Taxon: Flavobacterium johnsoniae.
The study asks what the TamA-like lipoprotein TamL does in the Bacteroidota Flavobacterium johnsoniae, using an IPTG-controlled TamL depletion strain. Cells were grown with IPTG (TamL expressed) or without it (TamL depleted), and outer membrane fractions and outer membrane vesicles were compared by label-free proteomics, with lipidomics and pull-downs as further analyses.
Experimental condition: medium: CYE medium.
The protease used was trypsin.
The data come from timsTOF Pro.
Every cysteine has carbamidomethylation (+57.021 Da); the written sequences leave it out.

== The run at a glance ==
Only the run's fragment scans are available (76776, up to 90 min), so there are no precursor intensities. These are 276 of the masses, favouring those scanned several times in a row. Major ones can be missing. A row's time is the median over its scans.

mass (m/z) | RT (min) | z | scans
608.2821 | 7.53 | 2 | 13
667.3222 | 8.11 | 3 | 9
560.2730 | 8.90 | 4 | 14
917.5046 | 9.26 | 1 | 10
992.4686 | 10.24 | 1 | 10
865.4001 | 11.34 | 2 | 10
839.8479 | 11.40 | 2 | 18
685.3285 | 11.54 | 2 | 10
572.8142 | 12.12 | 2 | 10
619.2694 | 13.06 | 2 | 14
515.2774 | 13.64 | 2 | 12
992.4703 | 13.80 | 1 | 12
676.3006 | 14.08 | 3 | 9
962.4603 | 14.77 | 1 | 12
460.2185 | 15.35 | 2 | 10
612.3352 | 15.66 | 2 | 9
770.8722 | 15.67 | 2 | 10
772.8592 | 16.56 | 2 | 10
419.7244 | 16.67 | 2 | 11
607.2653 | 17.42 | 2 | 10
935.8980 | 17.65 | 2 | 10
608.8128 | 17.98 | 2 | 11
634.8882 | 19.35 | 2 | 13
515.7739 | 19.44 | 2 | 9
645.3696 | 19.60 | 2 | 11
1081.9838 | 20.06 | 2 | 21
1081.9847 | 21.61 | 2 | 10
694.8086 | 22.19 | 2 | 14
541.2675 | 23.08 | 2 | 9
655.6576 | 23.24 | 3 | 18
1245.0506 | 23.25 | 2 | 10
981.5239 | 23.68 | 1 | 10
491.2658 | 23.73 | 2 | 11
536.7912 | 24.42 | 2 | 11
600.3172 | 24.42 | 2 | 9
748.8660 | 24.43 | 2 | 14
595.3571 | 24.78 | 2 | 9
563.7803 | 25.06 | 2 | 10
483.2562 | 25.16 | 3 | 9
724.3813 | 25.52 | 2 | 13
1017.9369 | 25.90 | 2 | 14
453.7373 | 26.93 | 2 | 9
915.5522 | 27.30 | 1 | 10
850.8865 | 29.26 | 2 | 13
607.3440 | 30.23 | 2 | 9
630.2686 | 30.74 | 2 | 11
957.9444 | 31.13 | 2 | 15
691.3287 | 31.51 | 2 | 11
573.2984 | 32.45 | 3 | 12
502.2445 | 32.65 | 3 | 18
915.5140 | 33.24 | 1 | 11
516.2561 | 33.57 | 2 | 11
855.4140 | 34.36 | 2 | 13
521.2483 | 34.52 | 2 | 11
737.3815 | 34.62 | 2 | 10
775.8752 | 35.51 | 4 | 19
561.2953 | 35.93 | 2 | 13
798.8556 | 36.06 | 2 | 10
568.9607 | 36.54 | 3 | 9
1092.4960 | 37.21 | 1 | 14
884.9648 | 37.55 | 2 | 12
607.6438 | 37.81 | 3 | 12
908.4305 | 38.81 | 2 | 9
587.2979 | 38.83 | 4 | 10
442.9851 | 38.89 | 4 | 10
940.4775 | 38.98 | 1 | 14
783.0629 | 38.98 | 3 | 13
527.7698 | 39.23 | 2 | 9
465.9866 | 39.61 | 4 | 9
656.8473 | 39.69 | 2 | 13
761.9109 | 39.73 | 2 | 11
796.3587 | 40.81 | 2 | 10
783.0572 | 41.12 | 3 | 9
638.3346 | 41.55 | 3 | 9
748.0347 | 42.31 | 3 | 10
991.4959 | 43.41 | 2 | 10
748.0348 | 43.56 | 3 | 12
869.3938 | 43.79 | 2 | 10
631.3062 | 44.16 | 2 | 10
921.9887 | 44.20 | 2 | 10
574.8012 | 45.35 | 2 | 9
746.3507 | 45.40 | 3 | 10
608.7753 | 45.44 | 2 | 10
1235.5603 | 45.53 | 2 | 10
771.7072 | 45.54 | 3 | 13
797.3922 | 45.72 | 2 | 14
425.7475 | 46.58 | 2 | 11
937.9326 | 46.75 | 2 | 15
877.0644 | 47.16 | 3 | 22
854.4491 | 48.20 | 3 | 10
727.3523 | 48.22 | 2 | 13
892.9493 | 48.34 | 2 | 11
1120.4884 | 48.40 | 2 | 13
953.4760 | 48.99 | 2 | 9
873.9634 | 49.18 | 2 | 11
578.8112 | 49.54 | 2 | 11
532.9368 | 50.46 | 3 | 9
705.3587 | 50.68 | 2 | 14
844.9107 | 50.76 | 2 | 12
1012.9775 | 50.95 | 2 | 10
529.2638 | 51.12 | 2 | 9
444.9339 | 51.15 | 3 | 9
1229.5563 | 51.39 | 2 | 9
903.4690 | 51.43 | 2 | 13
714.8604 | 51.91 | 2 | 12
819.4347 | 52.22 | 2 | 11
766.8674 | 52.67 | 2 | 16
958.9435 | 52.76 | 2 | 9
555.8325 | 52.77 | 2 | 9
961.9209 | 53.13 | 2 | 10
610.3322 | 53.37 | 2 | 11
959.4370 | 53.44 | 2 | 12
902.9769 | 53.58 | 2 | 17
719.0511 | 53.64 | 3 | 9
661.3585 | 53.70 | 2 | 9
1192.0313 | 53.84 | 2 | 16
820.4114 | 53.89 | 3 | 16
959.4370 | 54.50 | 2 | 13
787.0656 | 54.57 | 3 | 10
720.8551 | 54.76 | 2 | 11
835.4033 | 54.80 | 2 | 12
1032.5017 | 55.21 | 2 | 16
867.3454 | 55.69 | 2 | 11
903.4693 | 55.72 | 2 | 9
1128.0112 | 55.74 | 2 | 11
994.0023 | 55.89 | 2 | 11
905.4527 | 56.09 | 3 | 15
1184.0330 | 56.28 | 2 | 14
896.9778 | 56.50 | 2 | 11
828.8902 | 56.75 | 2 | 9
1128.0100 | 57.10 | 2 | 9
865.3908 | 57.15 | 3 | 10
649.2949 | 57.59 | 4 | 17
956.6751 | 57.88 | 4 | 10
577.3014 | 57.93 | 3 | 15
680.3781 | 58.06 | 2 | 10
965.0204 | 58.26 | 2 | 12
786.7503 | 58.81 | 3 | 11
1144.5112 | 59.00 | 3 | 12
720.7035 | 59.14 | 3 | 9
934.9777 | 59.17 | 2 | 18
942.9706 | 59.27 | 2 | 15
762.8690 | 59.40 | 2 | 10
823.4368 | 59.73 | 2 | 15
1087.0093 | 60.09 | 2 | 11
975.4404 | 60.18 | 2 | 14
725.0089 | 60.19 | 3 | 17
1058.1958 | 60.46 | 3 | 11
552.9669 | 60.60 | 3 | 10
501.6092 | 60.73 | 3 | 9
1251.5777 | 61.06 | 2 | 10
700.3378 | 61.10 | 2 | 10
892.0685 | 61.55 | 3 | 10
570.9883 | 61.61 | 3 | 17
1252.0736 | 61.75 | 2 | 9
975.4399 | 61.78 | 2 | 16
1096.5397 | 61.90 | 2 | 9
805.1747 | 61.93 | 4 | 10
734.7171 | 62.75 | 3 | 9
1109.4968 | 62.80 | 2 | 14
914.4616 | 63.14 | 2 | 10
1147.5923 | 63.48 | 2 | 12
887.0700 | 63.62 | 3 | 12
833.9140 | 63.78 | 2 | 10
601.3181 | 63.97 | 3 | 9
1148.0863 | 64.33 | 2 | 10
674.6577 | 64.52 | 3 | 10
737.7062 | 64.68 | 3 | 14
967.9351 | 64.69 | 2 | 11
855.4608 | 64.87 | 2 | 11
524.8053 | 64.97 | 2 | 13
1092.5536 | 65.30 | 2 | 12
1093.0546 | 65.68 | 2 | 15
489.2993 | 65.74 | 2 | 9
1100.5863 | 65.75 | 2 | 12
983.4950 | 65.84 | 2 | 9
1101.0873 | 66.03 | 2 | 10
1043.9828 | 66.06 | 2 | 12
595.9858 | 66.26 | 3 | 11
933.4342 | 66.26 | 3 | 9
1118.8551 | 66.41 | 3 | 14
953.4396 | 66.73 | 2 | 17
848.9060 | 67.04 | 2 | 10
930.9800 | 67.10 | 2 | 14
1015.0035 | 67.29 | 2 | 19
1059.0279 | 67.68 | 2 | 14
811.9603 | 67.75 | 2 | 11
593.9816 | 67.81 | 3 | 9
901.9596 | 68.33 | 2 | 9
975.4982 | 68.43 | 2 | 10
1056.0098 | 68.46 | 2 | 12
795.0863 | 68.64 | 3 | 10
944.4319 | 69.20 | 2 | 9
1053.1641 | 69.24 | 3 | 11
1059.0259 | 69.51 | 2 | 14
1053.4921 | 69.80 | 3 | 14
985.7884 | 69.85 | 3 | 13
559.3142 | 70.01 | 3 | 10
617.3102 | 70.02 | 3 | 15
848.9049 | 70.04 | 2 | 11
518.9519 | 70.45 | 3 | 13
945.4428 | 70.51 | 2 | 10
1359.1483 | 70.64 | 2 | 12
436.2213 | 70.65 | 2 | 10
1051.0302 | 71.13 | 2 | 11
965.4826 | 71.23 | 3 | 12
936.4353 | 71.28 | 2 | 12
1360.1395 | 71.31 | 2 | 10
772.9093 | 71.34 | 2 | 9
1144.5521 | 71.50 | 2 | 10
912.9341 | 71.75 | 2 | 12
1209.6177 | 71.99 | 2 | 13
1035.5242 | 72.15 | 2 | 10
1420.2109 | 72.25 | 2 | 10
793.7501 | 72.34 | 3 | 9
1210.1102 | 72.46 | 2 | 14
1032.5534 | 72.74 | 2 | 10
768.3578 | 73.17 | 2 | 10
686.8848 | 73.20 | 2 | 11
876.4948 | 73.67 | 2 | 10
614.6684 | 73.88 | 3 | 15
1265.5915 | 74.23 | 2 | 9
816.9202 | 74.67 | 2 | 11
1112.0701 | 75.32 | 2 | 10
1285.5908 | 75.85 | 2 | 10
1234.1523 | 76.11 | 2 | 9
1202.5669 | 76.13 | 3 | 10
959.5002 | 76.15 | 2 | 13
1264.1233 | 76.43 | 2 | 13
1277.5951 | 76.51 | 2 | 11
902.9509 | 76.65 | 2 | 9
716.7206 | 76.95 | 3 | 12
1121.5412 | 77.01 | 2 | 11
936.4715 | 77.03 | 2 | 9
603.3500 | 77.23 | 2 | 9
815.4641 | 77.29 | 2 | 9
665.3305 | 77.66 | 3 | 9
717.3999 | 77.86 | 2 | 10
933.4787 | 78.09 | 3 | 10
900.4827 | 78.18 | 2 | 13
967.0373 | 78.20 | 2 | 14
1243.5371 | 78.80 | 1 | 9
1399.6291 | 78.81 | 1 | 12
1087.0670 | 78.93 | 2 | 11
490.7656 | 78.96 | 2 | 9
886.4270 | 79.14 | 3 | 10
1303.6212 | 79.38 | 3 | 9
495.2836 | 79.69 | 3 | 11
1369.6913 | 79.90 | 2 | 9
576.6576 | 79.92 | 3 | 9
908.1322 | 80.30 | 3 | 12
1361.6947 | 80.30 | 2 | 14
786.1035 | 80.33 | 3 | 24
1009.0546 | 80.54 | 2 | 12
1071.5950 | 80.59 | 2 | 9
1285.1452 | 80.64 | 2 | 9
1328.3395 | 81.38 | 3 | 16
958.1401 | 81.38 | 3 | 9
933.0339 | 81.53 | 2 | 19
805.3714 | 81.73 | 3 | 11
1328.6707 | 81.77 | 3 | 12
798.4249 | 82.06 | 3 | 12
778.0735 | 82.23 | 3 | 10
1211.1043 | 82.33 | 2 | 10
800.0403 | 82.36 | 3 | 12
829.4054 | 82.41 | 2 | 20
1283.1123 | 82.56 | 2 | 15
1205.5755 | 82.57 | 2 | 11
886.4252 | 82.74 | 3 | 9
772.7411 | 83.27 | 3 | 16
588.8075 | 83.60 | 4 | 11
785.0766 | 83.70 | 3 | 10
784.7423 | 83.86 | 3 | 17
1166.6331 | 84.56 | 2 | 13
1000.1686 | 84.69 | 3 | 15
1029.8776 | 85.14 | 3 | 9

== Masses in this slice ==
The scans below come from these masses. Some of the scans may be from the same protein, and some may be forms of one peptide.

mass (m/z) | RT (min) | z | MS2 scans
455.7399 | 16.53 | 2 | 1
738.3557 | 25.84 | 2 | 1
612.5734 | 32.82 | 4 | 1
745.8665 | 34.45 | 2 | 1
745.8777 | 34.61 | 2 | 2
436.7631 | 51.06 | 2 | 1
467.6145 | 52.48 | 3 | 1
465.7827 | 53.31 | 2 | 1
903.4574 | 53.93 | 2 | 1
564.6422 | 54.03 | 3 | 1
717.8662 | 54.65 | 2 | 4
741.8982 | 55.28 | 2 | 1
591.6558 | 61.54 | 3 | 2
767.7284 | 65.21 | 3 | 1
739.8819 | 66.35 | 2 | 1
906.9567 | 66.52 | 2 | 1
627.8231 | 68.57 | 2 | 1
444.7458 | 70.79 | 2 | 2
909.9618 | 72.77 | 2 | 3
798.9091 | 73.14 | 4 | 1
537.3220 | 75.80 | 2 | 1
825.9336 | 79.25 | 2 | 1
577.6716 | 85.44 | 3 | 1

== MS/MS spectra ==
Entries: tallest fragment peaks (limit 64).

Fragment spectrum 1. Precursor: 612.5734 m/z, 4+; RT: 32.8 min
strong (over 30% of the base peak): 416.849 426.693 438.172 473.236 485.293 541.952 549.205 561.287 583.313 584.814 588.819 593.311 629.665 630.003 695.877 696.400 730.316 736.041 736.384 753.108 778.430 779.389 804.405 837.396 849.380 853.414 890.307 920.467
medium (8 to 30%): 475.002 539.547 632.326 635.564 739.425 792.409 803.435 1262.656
Explained peaks: 438.172 int(NAHD) | 561.287 y(5) | 583.313 y(10)^2 | 593.311 b(10)^2 | 629.665 b(16)^3 | 630.003 b(16)^3 13C | 695.877 y(12)^2 | 736.041 y(19)^3 | 792.409 b(7) | 837.396 y(7) | 920.467 b(8) | 1262.656 y(11)
Suggested sequence: IQNAHDLQHKPSIKFEEEGVK (0.90)

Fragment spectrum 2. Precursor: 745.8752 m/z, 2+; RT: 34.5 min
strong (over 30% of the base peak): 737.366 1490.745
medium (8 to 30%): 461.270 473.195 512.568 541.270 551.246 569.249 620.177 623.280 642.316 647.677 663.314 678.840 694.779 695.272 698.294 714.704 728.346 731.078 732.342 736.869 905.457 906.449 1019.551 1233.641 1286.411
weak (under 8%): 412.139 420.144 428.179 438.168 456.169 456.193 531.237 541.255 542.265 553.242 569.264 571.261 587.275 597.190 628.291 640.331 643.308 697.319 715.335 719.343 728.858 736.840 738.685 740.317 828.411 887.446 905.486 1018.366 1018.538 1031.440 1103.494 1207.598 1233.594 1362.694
Explained peaks: 456.169 b(4)-17 | 461.270 y(4) | 473.195 b(4) | 569.249 b(5)-17 | 697.319 b(6)-18 | 698.294 b(6)-17 | 715.335 b(6) | 736.869 precursor-18^2 | 737.366 precursor-17^2 | 828.411 b(7) | 887.446 y(8)-18 | 905.457 y(8) | 1018.538 y(9) | 1233.641 y(11) | 1362.694 y(12)
Suggested sequence: QENTIELSDSQVK (0.99)

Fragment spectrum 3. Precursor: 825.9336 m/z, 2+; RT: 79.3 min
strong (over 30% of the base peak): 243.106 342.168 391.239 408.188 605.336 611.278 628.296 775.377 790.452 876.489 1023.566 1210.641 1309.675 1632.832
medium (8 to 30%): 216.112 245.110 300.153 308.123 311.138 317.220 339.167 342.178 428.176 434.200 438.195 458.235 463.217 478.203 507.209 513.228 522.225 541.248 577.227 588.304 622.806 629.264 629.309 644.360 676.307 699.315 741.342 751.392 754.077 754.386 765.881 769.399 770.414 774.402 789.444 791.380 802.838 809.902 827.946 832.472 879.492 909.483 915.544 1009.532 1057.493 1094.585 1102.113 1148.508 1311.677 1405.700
Explained peaks: 243.106 b(2) | 300.153 int(AID) | 342.178 b(3) | 391.239 y(3) | 588.304 y(5)-17 | 605.336 y(5) | 611.278 b(6)-17 | 628.296 b(6) | 775.377 b(7) | 789.444 y(7) | 876.489 y(8) | 1023.566 y(9) | 1094.585 y(10) | 1309.675 y(12)
Suggested sequence: NQVTNAFSAIDVMLK (0.99)

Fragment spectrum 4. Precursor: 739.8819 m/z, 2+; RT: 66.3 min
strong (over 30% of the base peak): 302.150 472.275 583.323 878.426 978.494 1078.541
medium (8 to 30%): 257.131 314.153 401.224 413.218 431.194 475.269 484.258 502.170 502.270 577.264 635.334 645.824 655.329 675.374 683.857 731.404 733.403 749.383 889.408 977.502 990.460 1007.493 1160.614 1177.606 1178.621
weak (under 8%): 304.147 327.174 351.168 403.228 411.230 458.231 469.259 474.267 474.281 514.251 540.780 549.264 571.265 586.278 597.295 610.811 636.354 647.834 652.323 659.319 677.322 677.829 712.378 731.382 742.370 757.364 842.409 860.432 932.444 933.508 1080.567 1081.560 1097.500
Explained peaks: 302.150 b(3) | 401.224 b(4) | 472.275 y(4) | 484.258 b(5)-18 | 502.270 b(5) | 583.323 b(6)-18 | 635.334 y(5) | 645.824 y(11)-18^2 | 712.378 b(7)-18 | 731.382 precursor-17^2 | 749.383 y(6) | 860.432 y(7)-18 | 878.426 y(7) | 977.502 y(8) | 990.460 b(9)-17 | 1007.493 b(9) | 1078.541 y(9) | 1177.606 y(10)
Suggested sequence: GLMVTVENYPDLK (0.99)

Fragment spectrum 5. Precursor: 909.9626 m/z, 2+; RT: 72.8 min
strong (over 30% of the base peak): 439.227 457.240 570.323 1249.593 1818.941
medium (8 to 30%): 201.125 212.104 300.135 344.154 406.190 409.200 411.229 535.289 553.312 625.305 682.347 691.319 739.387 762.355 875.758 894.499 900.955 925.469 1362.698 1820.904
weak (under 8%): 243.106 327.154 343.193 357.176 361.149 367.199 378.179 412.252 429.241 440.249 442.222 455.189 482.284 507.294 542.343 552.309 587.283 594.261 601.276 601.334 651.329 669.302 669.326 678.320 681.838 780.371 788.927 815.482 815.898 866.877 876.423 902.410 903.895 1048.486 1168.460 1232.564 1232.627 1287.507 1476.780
Explained peaks: 212.104 int(PN) | 243.106 b(3) | 344.154 b(4) | 357.176 int(AVGE) | 406.190 y(3) | 429.241 a(5) | 439.227 b(5)-18 | 457.240 b(5) | 552.309 b(6)-18 | 570.323 b(6) | 625.305 y(11)^2 | 681.838 y(12)^2 | 691.319 y(6) | 762.355 y(7) | 894.499 b(9) | 900.955 precursor-18^2 | 1232.564 y(11)-17 | 1249.593 y(11) | 1362.698 y(12)
Suggested sequence: NGATIIPNLYAVGECAR (0.99)

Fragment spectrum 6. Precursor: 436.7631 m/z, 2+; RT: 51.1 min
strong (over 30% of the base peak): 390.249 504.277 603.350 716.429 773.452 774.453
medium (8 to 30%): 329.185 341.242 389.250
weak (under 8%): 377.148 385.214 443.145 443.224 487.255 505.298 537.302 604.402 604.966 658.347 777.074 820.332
Explained peaks: 389.250 y(3) | 487.255 y(4)-17 | 504.277 y(4) | 603.350 y(5) | 716.429 y(6) | 773.452 y(7)
Suggested sequence: VGIVDLTR (0.99)

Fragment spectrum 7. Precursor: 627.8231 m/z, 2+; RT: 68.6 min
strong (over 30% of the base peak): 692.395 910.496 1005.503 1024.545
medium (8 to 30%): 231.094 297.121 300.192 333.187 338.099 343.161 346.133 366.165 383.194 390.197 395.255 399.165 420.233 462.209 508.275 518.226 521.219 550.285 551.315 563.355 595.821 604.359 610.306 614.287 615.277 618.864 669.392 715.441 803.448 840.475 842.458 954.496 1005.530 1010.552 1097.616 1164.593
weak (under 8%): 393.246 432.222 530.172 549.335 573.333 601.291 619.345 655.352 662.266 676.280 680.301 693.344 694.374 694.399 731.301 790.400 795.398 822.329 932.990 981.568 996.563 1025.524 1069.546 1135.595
Explained peaks: 231.094 b(2) | 393.246 y(3) | 420.233 y(7)^2 | 563.355 y(5) | 692.395 y(6) | 731.301 b(7)-18 | 910.496 y(8) | 1024.545 y(9) | 1135.595 y(10)-18
Suggested sequence: TENAFEGIVFK (0.99)

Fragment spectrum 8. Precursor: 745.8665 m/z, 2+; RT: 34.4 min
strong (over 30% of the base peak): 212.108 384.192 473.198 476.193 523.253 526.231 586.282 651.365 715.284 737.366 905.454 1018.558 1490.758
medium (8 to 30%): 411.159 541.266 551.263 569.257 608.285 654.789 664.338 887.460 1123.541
The same precursor as scan 2 and at about the same time. Recurring here: scan 2's b(4), y(8) and y(9).
Explained peaks: 473.198 b(4) | 569.257 b(5)-17 | 586.282 b(5) | 737.366 precursor-17^2 | 887.460 y(8)-18 | 905.454 y(8) | 1018.558 y(9)
Suggested sequence: QENTIELSDSQVK (0.60)

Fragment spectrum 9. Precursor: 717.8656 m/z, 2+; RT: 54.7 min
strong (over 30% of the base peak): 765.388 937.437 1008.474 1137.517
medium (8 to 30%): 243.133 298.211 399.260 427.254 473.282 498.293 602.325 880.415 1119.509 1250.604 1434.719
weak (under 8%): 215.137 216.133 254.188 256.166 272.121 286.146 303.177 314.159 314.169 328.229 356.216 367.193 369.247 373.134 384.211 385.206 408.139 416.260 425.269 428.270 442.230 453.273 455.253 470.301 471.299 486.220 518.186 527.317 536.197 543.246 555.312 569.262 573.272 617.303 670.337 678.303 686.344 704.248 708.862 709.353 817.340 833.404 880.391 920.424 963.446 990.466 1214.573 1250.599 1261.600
Explained peaks: 215.137 int(LE-28) | 243.133 int(LE) | 298.211 b(3) | 303.177 y(2) | 314.169 int(LEA) | 356.216 int(LLE) | 373.134 int(EAGD) | 399.260 a(4) | 408.139 int(DYE) | 416.260 y(3) | 427.254 b(4) | 473.282 y(4) | 498.293 b(5) | 527.317 a(6) | 555.312 b(6) | 569.262 y(10)^2 | 602.325 y(5) | 670.337 b(7) | 708.862 precursor-18^2 | 709.353 precursor-17^2 | 765.388 y(6) | 833.404 b(8) | 880.415 y(7) | 937.437 y(8) | 990.466 y(9)-18 | 1008.474 y(9) | 1119.509 y(10)-18 | 1137.517 y(10) | 1250.599 y(11) | 1434.719 precursor
Suggested sequence: ALLEAGDYEGLQR (0.99)

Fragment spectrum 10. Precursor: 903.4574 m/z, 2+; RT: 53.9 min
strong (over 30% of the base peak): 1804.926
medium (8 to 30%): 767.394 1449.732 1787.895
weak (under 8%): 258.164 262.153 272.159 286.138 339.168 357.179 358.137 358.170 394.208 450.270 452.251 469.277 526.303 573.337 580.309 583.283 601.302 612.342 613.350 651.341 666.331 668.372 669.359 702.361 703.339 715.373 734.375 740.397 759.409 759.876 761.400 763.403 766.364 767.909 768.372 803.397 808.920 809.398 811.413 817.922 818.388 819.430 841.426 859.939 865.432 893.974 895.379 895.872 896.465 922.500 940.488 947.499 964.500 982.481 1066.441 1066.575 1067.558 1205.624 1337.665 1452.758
Explained peaks: 286.138 b(3) | 339.168 b(4)-18 | 357.179 b(4) | 583.283 b(6)-18 | 601.302 b(6) | 702.361 y(6) | 803.397 b(8) | 811.413 y(15)^2 | 859.939 y(16)^2 | 1205.624 y(11) | 1449.732 y(13)
Suggested sequence: SPTAPFTTSTLQQEAAR (0.90)

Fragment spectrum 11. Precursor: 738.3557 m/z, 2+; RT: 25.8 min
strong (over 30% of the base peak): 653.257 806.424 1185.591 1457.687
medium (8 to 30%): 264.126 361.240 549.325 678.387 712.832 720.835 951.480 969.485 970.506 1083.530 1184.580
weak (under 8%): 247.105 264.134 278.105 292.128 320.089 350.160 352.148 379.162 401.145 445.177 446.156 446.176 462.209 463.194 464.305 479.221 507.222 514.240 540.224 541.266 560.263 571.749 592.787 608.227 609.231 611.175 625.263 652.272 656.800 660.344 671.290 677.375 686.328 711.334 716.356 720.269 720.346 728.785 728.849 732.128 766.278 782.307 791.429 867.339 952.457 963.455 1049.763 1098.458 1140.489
Explained peaks: 264.134 a(2) | 292.128 b(2) | 361.240 y(3) | 379.162 int(YTN) | 479.221 a(4) | 507.222 b(4) | 549.325 y(5) | 592.787 y(10)^2 | 652.272 b(5)-18 | 653.257 b(5)-17 | 660.344 y(6)-17 | 677.375 y(6) | 782.307 b(6)-17 | 806.424 y(7) | 951.480 y(8)-18 | 952.457 y(8)-17 | 969.485 y(8) | 1083.530 y(9) | 1184.580 y(10)
Suggested sequence: QYTNYEQSTLTK (0.99)

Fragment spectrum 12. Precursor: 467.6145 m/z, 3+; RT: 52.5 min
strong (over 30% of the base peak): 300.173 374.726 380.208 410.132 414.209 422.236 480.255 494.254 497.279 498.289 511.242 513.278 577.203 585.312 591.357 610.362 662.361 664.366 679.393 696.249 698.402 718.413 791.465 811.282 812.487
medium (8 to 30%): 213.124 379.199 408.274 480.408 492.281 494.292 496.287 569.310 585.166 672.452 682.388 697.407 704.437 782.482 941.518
Explained peaks: 379.199 y(3) | 480.255 b(4)-17 | 492.281 y(4) | 497.279 b(4) | 591.357 y(5) | 610.362 b(5) | 679.393 b(6)-18 | 697.407 b(6) | 704.437 y(6) | 791.465 y(7)
Suggested sequence: KRPDLSIVIMTK (0.99)

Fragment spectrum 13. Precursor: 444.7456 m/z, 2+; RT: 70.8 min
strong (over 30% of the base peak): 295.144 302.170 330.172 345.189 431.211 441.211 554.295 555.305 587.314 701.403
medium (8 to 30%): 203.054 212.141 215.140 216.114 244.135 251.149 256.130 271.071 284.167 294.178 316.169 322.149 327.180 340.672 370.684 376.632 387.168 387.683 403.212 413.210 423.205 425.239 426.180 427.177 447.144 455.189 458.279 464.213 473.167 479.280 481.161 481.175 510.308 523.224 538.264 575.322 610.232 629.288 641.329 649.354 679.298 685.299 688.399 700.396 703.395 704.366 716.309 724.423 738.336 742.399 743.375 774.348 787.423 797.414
Explained peaks: none made
Suggested sequence: no reliable match

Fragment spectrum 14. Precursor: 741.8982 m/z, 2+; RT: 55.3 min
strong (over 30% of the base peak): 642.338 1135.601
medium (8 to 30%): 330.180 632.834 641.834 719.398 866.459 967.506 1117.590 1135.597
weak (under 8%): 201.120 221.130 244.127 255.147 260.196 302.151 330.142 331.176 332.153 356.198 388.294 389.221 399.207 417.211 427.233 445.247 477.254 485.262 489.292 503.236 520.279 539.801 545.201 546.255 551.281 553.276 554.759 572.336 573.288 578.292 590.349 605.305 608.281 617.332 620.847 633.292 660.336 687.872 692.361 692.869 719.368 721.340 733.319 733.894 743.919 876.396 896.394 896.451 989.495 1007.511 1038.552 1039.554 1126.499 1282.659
Explained peaks: 201.120 b(2) | 244.127 int(DK) | 260.196 y(2) | 330.180 b(3)-18 | 388.294 y(3) | 417.211 int(TFPA) | 427.233 b(4)-18 | 445.247 b(4) | 546.255 int(PATFE) | 572.336 y(5)-18 | 590.349 y(5) | 617.332 b(6) | 632.834 y(11)-18^2 | 641.834 y(11)^2 | 642.338 y(11)^2 13C | 660.336 b(12)-17^2 | 692.361 y(12)^2 | 692.869 y(12)^2 13C | 719.398 y(6) | 866.459 y(7) | 967.506 y(8) | 1038.552 y(9) | 1117.590 y(10)-18 | 1135.601 y(10) | 1282.659 y(11)
Suggested sequence: VTFPATFESDKIK (0.99)

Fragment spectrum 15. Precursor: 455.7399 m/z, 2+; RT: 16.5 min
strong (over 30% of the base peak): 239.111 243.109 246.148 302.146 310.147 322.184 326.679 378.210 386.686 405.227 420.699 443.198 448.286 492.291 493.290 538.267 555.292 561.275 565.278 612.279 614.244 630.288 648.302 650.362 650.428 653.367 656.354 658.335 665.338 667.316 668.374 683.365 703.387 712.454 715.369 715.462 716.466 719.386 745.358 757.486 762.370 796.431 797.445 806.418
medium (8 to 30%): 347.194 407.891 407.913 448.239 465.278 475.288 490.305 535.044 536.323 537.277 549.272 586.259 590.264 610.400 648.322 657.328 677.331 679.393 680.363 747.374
Explained peaks: 243.109 b(2) | 246.148 y(2) | 347.194 y(3) | 537.277 y(5)-18 | 538.267 y(5)-17 | 555.292 y(5) | 648.302 b(6)-17 | 650.362 y(6)-18 | 665.338 b(6) | 668.374 y(6) | 796.431 y(7)
Suggested sequence: NQLAHTLN (0.98)

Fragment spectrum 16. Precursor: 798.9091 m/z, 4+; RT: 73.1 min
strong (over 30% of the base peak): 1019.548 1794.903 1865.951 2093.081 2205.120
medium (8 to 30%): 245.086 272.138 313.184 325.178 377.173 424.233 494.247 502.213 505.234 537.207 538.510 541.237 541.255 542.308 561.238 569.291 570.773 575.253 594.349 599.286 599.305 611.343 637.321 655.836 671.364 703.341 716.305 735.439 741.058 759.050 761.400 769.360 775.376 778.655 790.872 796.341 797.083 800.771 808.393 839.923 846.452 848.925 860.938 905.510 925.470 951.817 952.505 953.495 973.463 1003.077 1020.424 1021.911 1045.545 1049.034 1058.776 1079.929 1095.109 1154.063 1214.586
Explained peaks: 541.237 b(6)-18 | 637.321 y(5)-17 | 741.058 y(20)^3 | 839.923 y(14)-17^2 | 1214.586 b(13) | 1794.903 y(15) | 1865.951 y(16) | 2093.081 y(19)
Suggested sequence: TAGNTNTQLAQGGIAVVTNHLQDSFEQHIK (0.60)

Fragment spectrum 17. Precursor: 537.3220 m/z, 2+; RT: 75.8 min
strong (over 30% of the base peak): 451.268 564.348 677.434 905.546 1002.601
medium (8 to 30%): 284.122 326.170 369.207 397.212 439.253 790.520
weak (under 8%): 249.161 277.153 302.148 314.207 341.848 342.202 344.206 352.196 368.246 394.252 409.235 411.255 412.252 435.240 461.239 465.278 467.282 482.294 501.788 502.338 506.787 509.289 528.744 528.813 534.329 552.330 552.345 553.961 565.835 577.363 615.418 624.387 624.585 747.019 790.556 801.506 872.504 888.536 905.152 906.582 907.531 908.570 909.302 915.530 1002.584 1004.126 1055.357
Explained peaks: 249.161 int(IY-28) | 277.153 int(IY) | 284.122 b(3) | 326.170 int(PDL) | 342.202 int(DLL) | 397.212 b(4) | 439.253 int(PDLL) | 451.268 y(3) | 528.813 precursor-17^2 | 564.348 y(4) | 677.434 y(5) | 790.520 y(6) | 905.546 y(7) | 1002.601 y(8)
Suggested sequence: APDLLIYLR (0.99)

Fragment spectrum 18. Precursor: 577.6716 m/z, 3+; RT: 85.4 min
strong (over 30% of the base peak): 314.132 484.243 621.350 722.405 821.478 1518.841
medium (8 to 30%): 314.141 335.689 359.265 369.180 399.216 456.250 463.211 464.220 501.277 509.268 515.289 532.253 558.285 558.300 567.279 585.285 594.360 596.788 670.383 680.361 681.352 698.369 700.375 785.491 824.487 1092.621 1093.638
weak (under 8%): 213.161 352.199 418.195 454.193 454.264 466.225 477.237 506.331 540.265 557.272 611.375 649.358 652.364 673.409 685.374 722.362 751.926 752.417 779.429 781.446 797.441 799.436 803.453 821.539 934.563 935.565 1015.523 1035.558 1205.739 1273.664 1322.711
Explained peaks: 213.161 b(2) | 314.132 int(PTD) | 359.265 y(3) | 477.237 int(TDFL) | 484.243 int(PTDIG) | 506.331 y(4) | 585.285 int(PTDIGT) | 594.360 y(11)-18^2 | 621.350 y(5) | 652.364 y(12)-17^2 | 722.405 y(6) | 779.429 b(8)-18 | 797.441 b(8) | 803.453 y(7)-18 | 821.478 y(7) | 934.563 y(8) | 935.565 y(8) 13C | 1092.621 y(10) | 1518.841 y(14)
Suggested sequence: LVPTDIGTIVTDFLVK (0.99)

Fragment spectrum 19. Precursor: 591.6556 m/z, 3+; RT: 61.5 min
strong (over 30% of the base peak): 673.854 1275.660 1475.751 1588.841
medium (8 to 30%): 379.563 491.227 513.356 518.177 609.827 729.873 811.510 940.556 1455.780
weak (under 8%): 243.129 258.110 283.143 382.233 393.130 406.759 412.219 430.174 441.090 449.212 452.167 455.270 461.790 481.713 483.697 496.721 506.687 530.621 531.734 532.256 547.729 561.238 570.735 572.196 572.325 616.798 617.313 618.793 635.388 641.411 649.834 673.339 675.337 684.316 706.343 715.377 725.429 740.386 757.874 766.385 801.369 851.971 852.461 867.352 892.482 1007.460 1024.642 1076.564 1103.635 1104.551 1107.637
Compared with scan 9, this peptide measures about 338.23 Da heavier. Shifted by that mass: that scan's y(2) to 641.411 (y(5) here), y(4) to 811.510 (y(7) here), y(5) to 940.556 (y(8) here), y(6) to 1103.635 (y(9) here), y(8) to 1275.660 (y(11) here).
Explained peaks: 258.110 int(EAG) | 455.270 int(GLQR) | 513.356 y(4) | 609.827 y(10)^2 | 641.411 y(5) | 673.854 y(12)^2 | 729.873 y(13)-17^2 | 811.510 y(7) | 940.556 y(8) | 1103.635 y(9) | 1275.660 y(11) | 1475.751 y(13) | 1588.841 y(14)
Suggested sequence: ALLEAGDYEGLQRLPK (0.99)

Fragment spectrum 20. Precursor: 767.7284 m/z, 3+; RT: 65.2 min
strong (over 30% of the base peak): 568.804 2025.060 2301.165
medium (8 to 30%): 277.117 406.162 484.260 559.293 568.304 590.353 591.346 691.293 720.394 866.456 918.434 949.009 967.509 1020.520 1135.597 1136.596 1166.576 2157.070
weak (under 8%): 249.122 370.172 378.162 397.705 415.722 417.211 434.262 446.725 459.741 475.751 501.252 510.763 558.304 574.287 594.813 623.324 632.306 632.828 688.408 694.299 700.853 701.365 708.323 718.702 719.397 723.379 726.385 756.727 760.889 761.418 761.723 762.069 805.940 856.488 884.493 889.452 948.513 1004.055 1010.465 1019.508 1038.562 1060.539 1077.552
Relative to scan 14, this peptide measures about 818.38 Da heavier. Shared peaks include scan 14's y(5), y(6), y(7), y(8), y(9) and y(10). Moved by the same mass: scan 14's b(2) to 1019.508 (b(9) here).
Explained peaks: 249.122 a(2) | 277.117 b(2) | 378.162 a(3) | 406.162 b(3) | 417.211 int(TFPA) | 459.741 b(8)^2 | 475.751 y(8)-17^2 | 484.260 y(8)^2 | 501.252 b(9)-18^2 | 559.293 y(10)-18^2 | 568.304 y(10)^2 | 590.353 y(5) | 632.828 y(11)-18^2 | 691.293 b(6) | 718.702 y(19)^3 | 719.397 y(6) | 761.723 precursor-18^3 | 805.940 y(14)^2 | 866.456 y(7) | 948.513 y(17)^2 | 967.509 y(8) | 1019.508 b(9) | 1038.562 y(9) | 1077.552 y(19)^2 | 1135.597 y(10) | 1166.576 b(10) | 2025.060 y(18) | 2301.165 precursor
Suggested sequence: FEEEGVKVTFPATFESDKIK (0.99)

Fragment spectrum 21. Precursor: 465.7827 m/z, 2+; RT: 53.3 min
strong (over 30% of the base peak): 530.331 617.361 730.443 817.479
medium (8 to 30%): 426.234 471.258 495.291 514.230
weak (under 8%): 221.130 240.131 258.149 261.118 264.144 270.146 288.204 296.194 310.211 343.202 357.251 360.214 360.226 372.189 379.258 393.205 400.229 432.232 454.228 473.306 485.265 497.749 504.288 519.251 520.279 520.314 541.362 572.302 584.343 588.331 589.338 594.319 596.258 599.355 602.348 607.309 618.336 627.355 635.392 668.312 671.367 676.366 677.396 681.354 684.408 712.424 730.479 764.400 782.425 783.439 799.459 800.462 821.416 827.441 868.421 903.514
Explained peaks: 296.194 b(3)-18 | 343.202 y(3)-17 | 360.226 y(3) | 372.189 int(SGIN) | 473.306 y(4) | 530.331 y(5) | 599.355 y(6)-18 | 617.361 y(6) | 712.424 y(7)-18 | 730.443 y(7) | 799.459 y(8)-18 | 800.462 y(8)-17 | 817.479 y(8)
Suggested sequence: LSLSGINVK (0.99)

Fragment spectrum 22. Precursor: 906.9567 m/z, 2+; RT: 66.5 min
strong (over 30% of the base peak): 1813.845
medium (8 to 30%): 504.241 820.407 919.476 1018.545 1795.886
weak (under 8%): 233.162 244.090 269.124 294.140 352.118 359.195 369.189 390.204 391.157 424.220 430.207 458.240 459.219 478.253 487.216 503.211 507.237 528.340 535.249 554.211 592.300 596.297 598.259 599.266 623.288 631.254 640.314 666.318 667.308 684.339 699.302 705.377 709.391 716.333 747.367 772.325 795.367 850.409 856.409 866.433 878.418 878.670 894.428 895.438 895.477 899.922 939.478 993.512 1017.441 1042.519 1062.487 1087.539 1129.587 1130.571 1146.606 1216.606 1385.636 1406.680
Explained peaks: 233.162 a(2) | 359.195 y(3)-18 | 390.204 b(3) | 478.253 y(4) | 487.216 b(4)-17 | 504.241 b(4) | 592.300 y(5) | 667.308 b(5) | 705.377 y(6) | 795.367 b(6) | 820.407 y(7) | 850.409 y(14)^2 | 894.428 b(7) | 919.476 y(8) | 993.512 b(8) | 1018.545 y(9) | 1129.587 y(10)-17 | 1146.606 y(10) | 1406.680 y(12)-17
Suggested sequence: LFENYQVVDLNTETK (0.99)

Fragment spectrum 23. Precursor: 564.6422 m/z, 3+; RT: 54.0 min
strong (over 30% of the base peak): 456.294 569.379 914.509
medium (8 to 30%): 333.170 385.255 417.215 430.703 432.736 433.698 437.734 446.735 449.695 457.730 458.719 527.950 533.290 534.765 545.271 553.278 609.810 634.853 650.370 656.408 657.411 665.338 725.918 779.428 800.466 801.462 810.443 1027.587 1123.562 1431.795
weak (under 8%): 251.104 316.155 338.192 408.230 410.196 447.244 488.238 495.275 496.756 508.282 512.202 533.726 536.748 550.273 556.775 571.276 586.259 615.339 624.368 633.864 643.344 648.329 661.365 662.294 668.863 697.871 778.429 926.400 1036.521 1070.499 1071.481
Explained peaks: 333.170 b(6)^2 | 385.255 y(3) | 410.196 b(4)-17 | 437.734 b(8)-18^2 | 446.735 b(8)^2 | 456.294 y(4) | 553.278 b(11)-18^2 | 569.379 y(5) | 609.810 b(12)-18^2 | 656.408 y(6) | 665.338 b(6) | 668.863 y(13)^2 | 778.429 b(7) | 800.466 y(8) | 914.509 y(9) | 1027.587 y(10) | 1036.521 b(10) | 1123.562 b(11) | 1431.795 y(14)-18
Suggested sequence: NQLAHTLNGSSLALPR (0.99)

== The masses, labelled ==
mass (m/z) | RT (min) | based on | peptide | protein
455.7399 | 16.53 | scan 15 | NQLAHTLN | Serine--tRNA ligase (A0A1M5R7Y6)
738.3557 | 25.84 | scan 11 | QYTNYEQSTLTK | LemA protein (A0A1M5Q0B3)
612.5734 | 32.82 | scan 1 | IQNAHDLQHKPSIKFEEEGVK | Cytochrome C oxidase Cbb3 (A5FGU4)
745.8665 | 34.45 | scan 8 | QENTIELSDSQVK (uncertain) | Efflux transporter, RND family, MFP subunit (A5FCY2), if the peptide is right
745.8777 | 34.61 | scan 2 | QENTIELSDSQVK | Efflux transporter, RND family, MFP subunit (A5FCY2)
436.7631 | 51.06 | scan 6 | VGIVDLTR | Bacillithiol biosynthesis deacetylase BshB1 (A0A1M5ITR4)
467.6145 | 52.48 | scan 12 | KRPDLSIVIMTK | L-aspartate oxidase (A0A1M5TTA7)
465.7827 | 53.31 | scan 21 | LSLSGINVK | Efflux transporter, RND family, MFP subunit (A5FCY2)
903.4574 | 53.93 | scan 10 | SPTAPFTTSTLQQEAAR | topA
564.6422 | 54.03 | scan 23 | NQLAHTLNGSSLALPR | Serine--tRNA ligase (A0A1M5R7Y6)
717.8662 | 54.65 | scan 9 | ALLEAGDYEGLQR | rpsN
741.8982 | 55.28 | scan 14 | VTFPATFESDKIK | Cytochrome C oxidase Cbb3 (A5FGU4)
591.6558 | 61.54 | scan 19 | ALLEAGDYEGLQRLPK | rpsN
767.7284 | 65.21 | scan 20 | FEEEGVKVTFPATFESDKIK | Cytochrome C oxidase Cbb3 (A5FGU4)
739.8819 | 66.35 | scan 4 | GLMVTVENYPDLK | LemA protein (A0A1M5Q0B3)
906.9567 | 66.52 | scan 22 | LFENYQVVDLNTETK | L-aspartate oxidase (A0A1M5TTA7)
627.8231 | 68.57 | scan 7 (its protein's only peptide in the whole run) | TENAFEGIVFK | Lipoprotein-releasing system permease protein (A0A1M5T5Y6) (rests on one peptide)
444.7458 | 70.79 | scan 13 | not assigned | -
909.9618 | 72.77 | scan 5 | NGATIIPNLYAVGECAR | L-aspartate oxidase (A0A1M5TTA7)
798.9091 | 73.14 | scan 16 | TAGNTNTQLAQGGIAVVTNHLQDSFEQHIK (uncertain) | L-aspartate oxidase (A0A1M5TTA7), if the peptide is right
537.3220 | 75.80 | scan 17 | APDLLIYLR | Deoxyadenosine/deoxycytidine kinase (A0A1M6QWI6)
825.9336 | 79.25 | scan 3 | NQVTNAFSAIDVMLK | LemA protein (A0A1M5Q0B3)
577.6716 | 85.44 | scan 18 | LVPTDIGTIVTDFLVK | topA

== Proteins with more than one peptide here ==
- Scans 1, 14 and 20: 3 peptides of Cytochrome C oxidase Cbb3 (Fjoh_2540, A5FGU4). These scans cover residues 56-89 of its 149 residues.
- Scans 2 and 21: 2 peptides of Efflux transporter, RND family, MFP subunit (Fjoh_3932, A5FCY2). These scans cover residues 32-44 and 170-178 of its 376 residues. Scan 8 may belong here too.
- Scans 3, 4 and 11: 3 peptides of LemA protein (SAMN05444388_106140, A0A1M5Q0B3). These scans cover residues 27-41, 56-67 and 98-110 of its 185 residues.
- Scans 5, 12 and 22: 3 peptides of L-aspartate oxidase (SAMN05444388_11231, A0A1M5TTA7). These scans cover residues 25-36, 151-165 and 355-371 of its 507 residues. Scan 16 may belong here too.
- Scans 9 and 19: 2 peptides of Small ribosomal subunit protein uS14 (rpsN, A5FN08). These scans cover residues 26-41 of its 89 residues.
- Scans 10 and 18: 2 peptides of DNA topoisomerase 1 (topA, A5FIU3). These scans cover residues 244-260 and 514-529 of its 839 residues.
- Scans 15 and 23: 2 peptides of Serine--tRNA ligase (SAMN05444388_10839, A0A1M5R7Y6). These scans cover residues 377-392 of its 423 residues.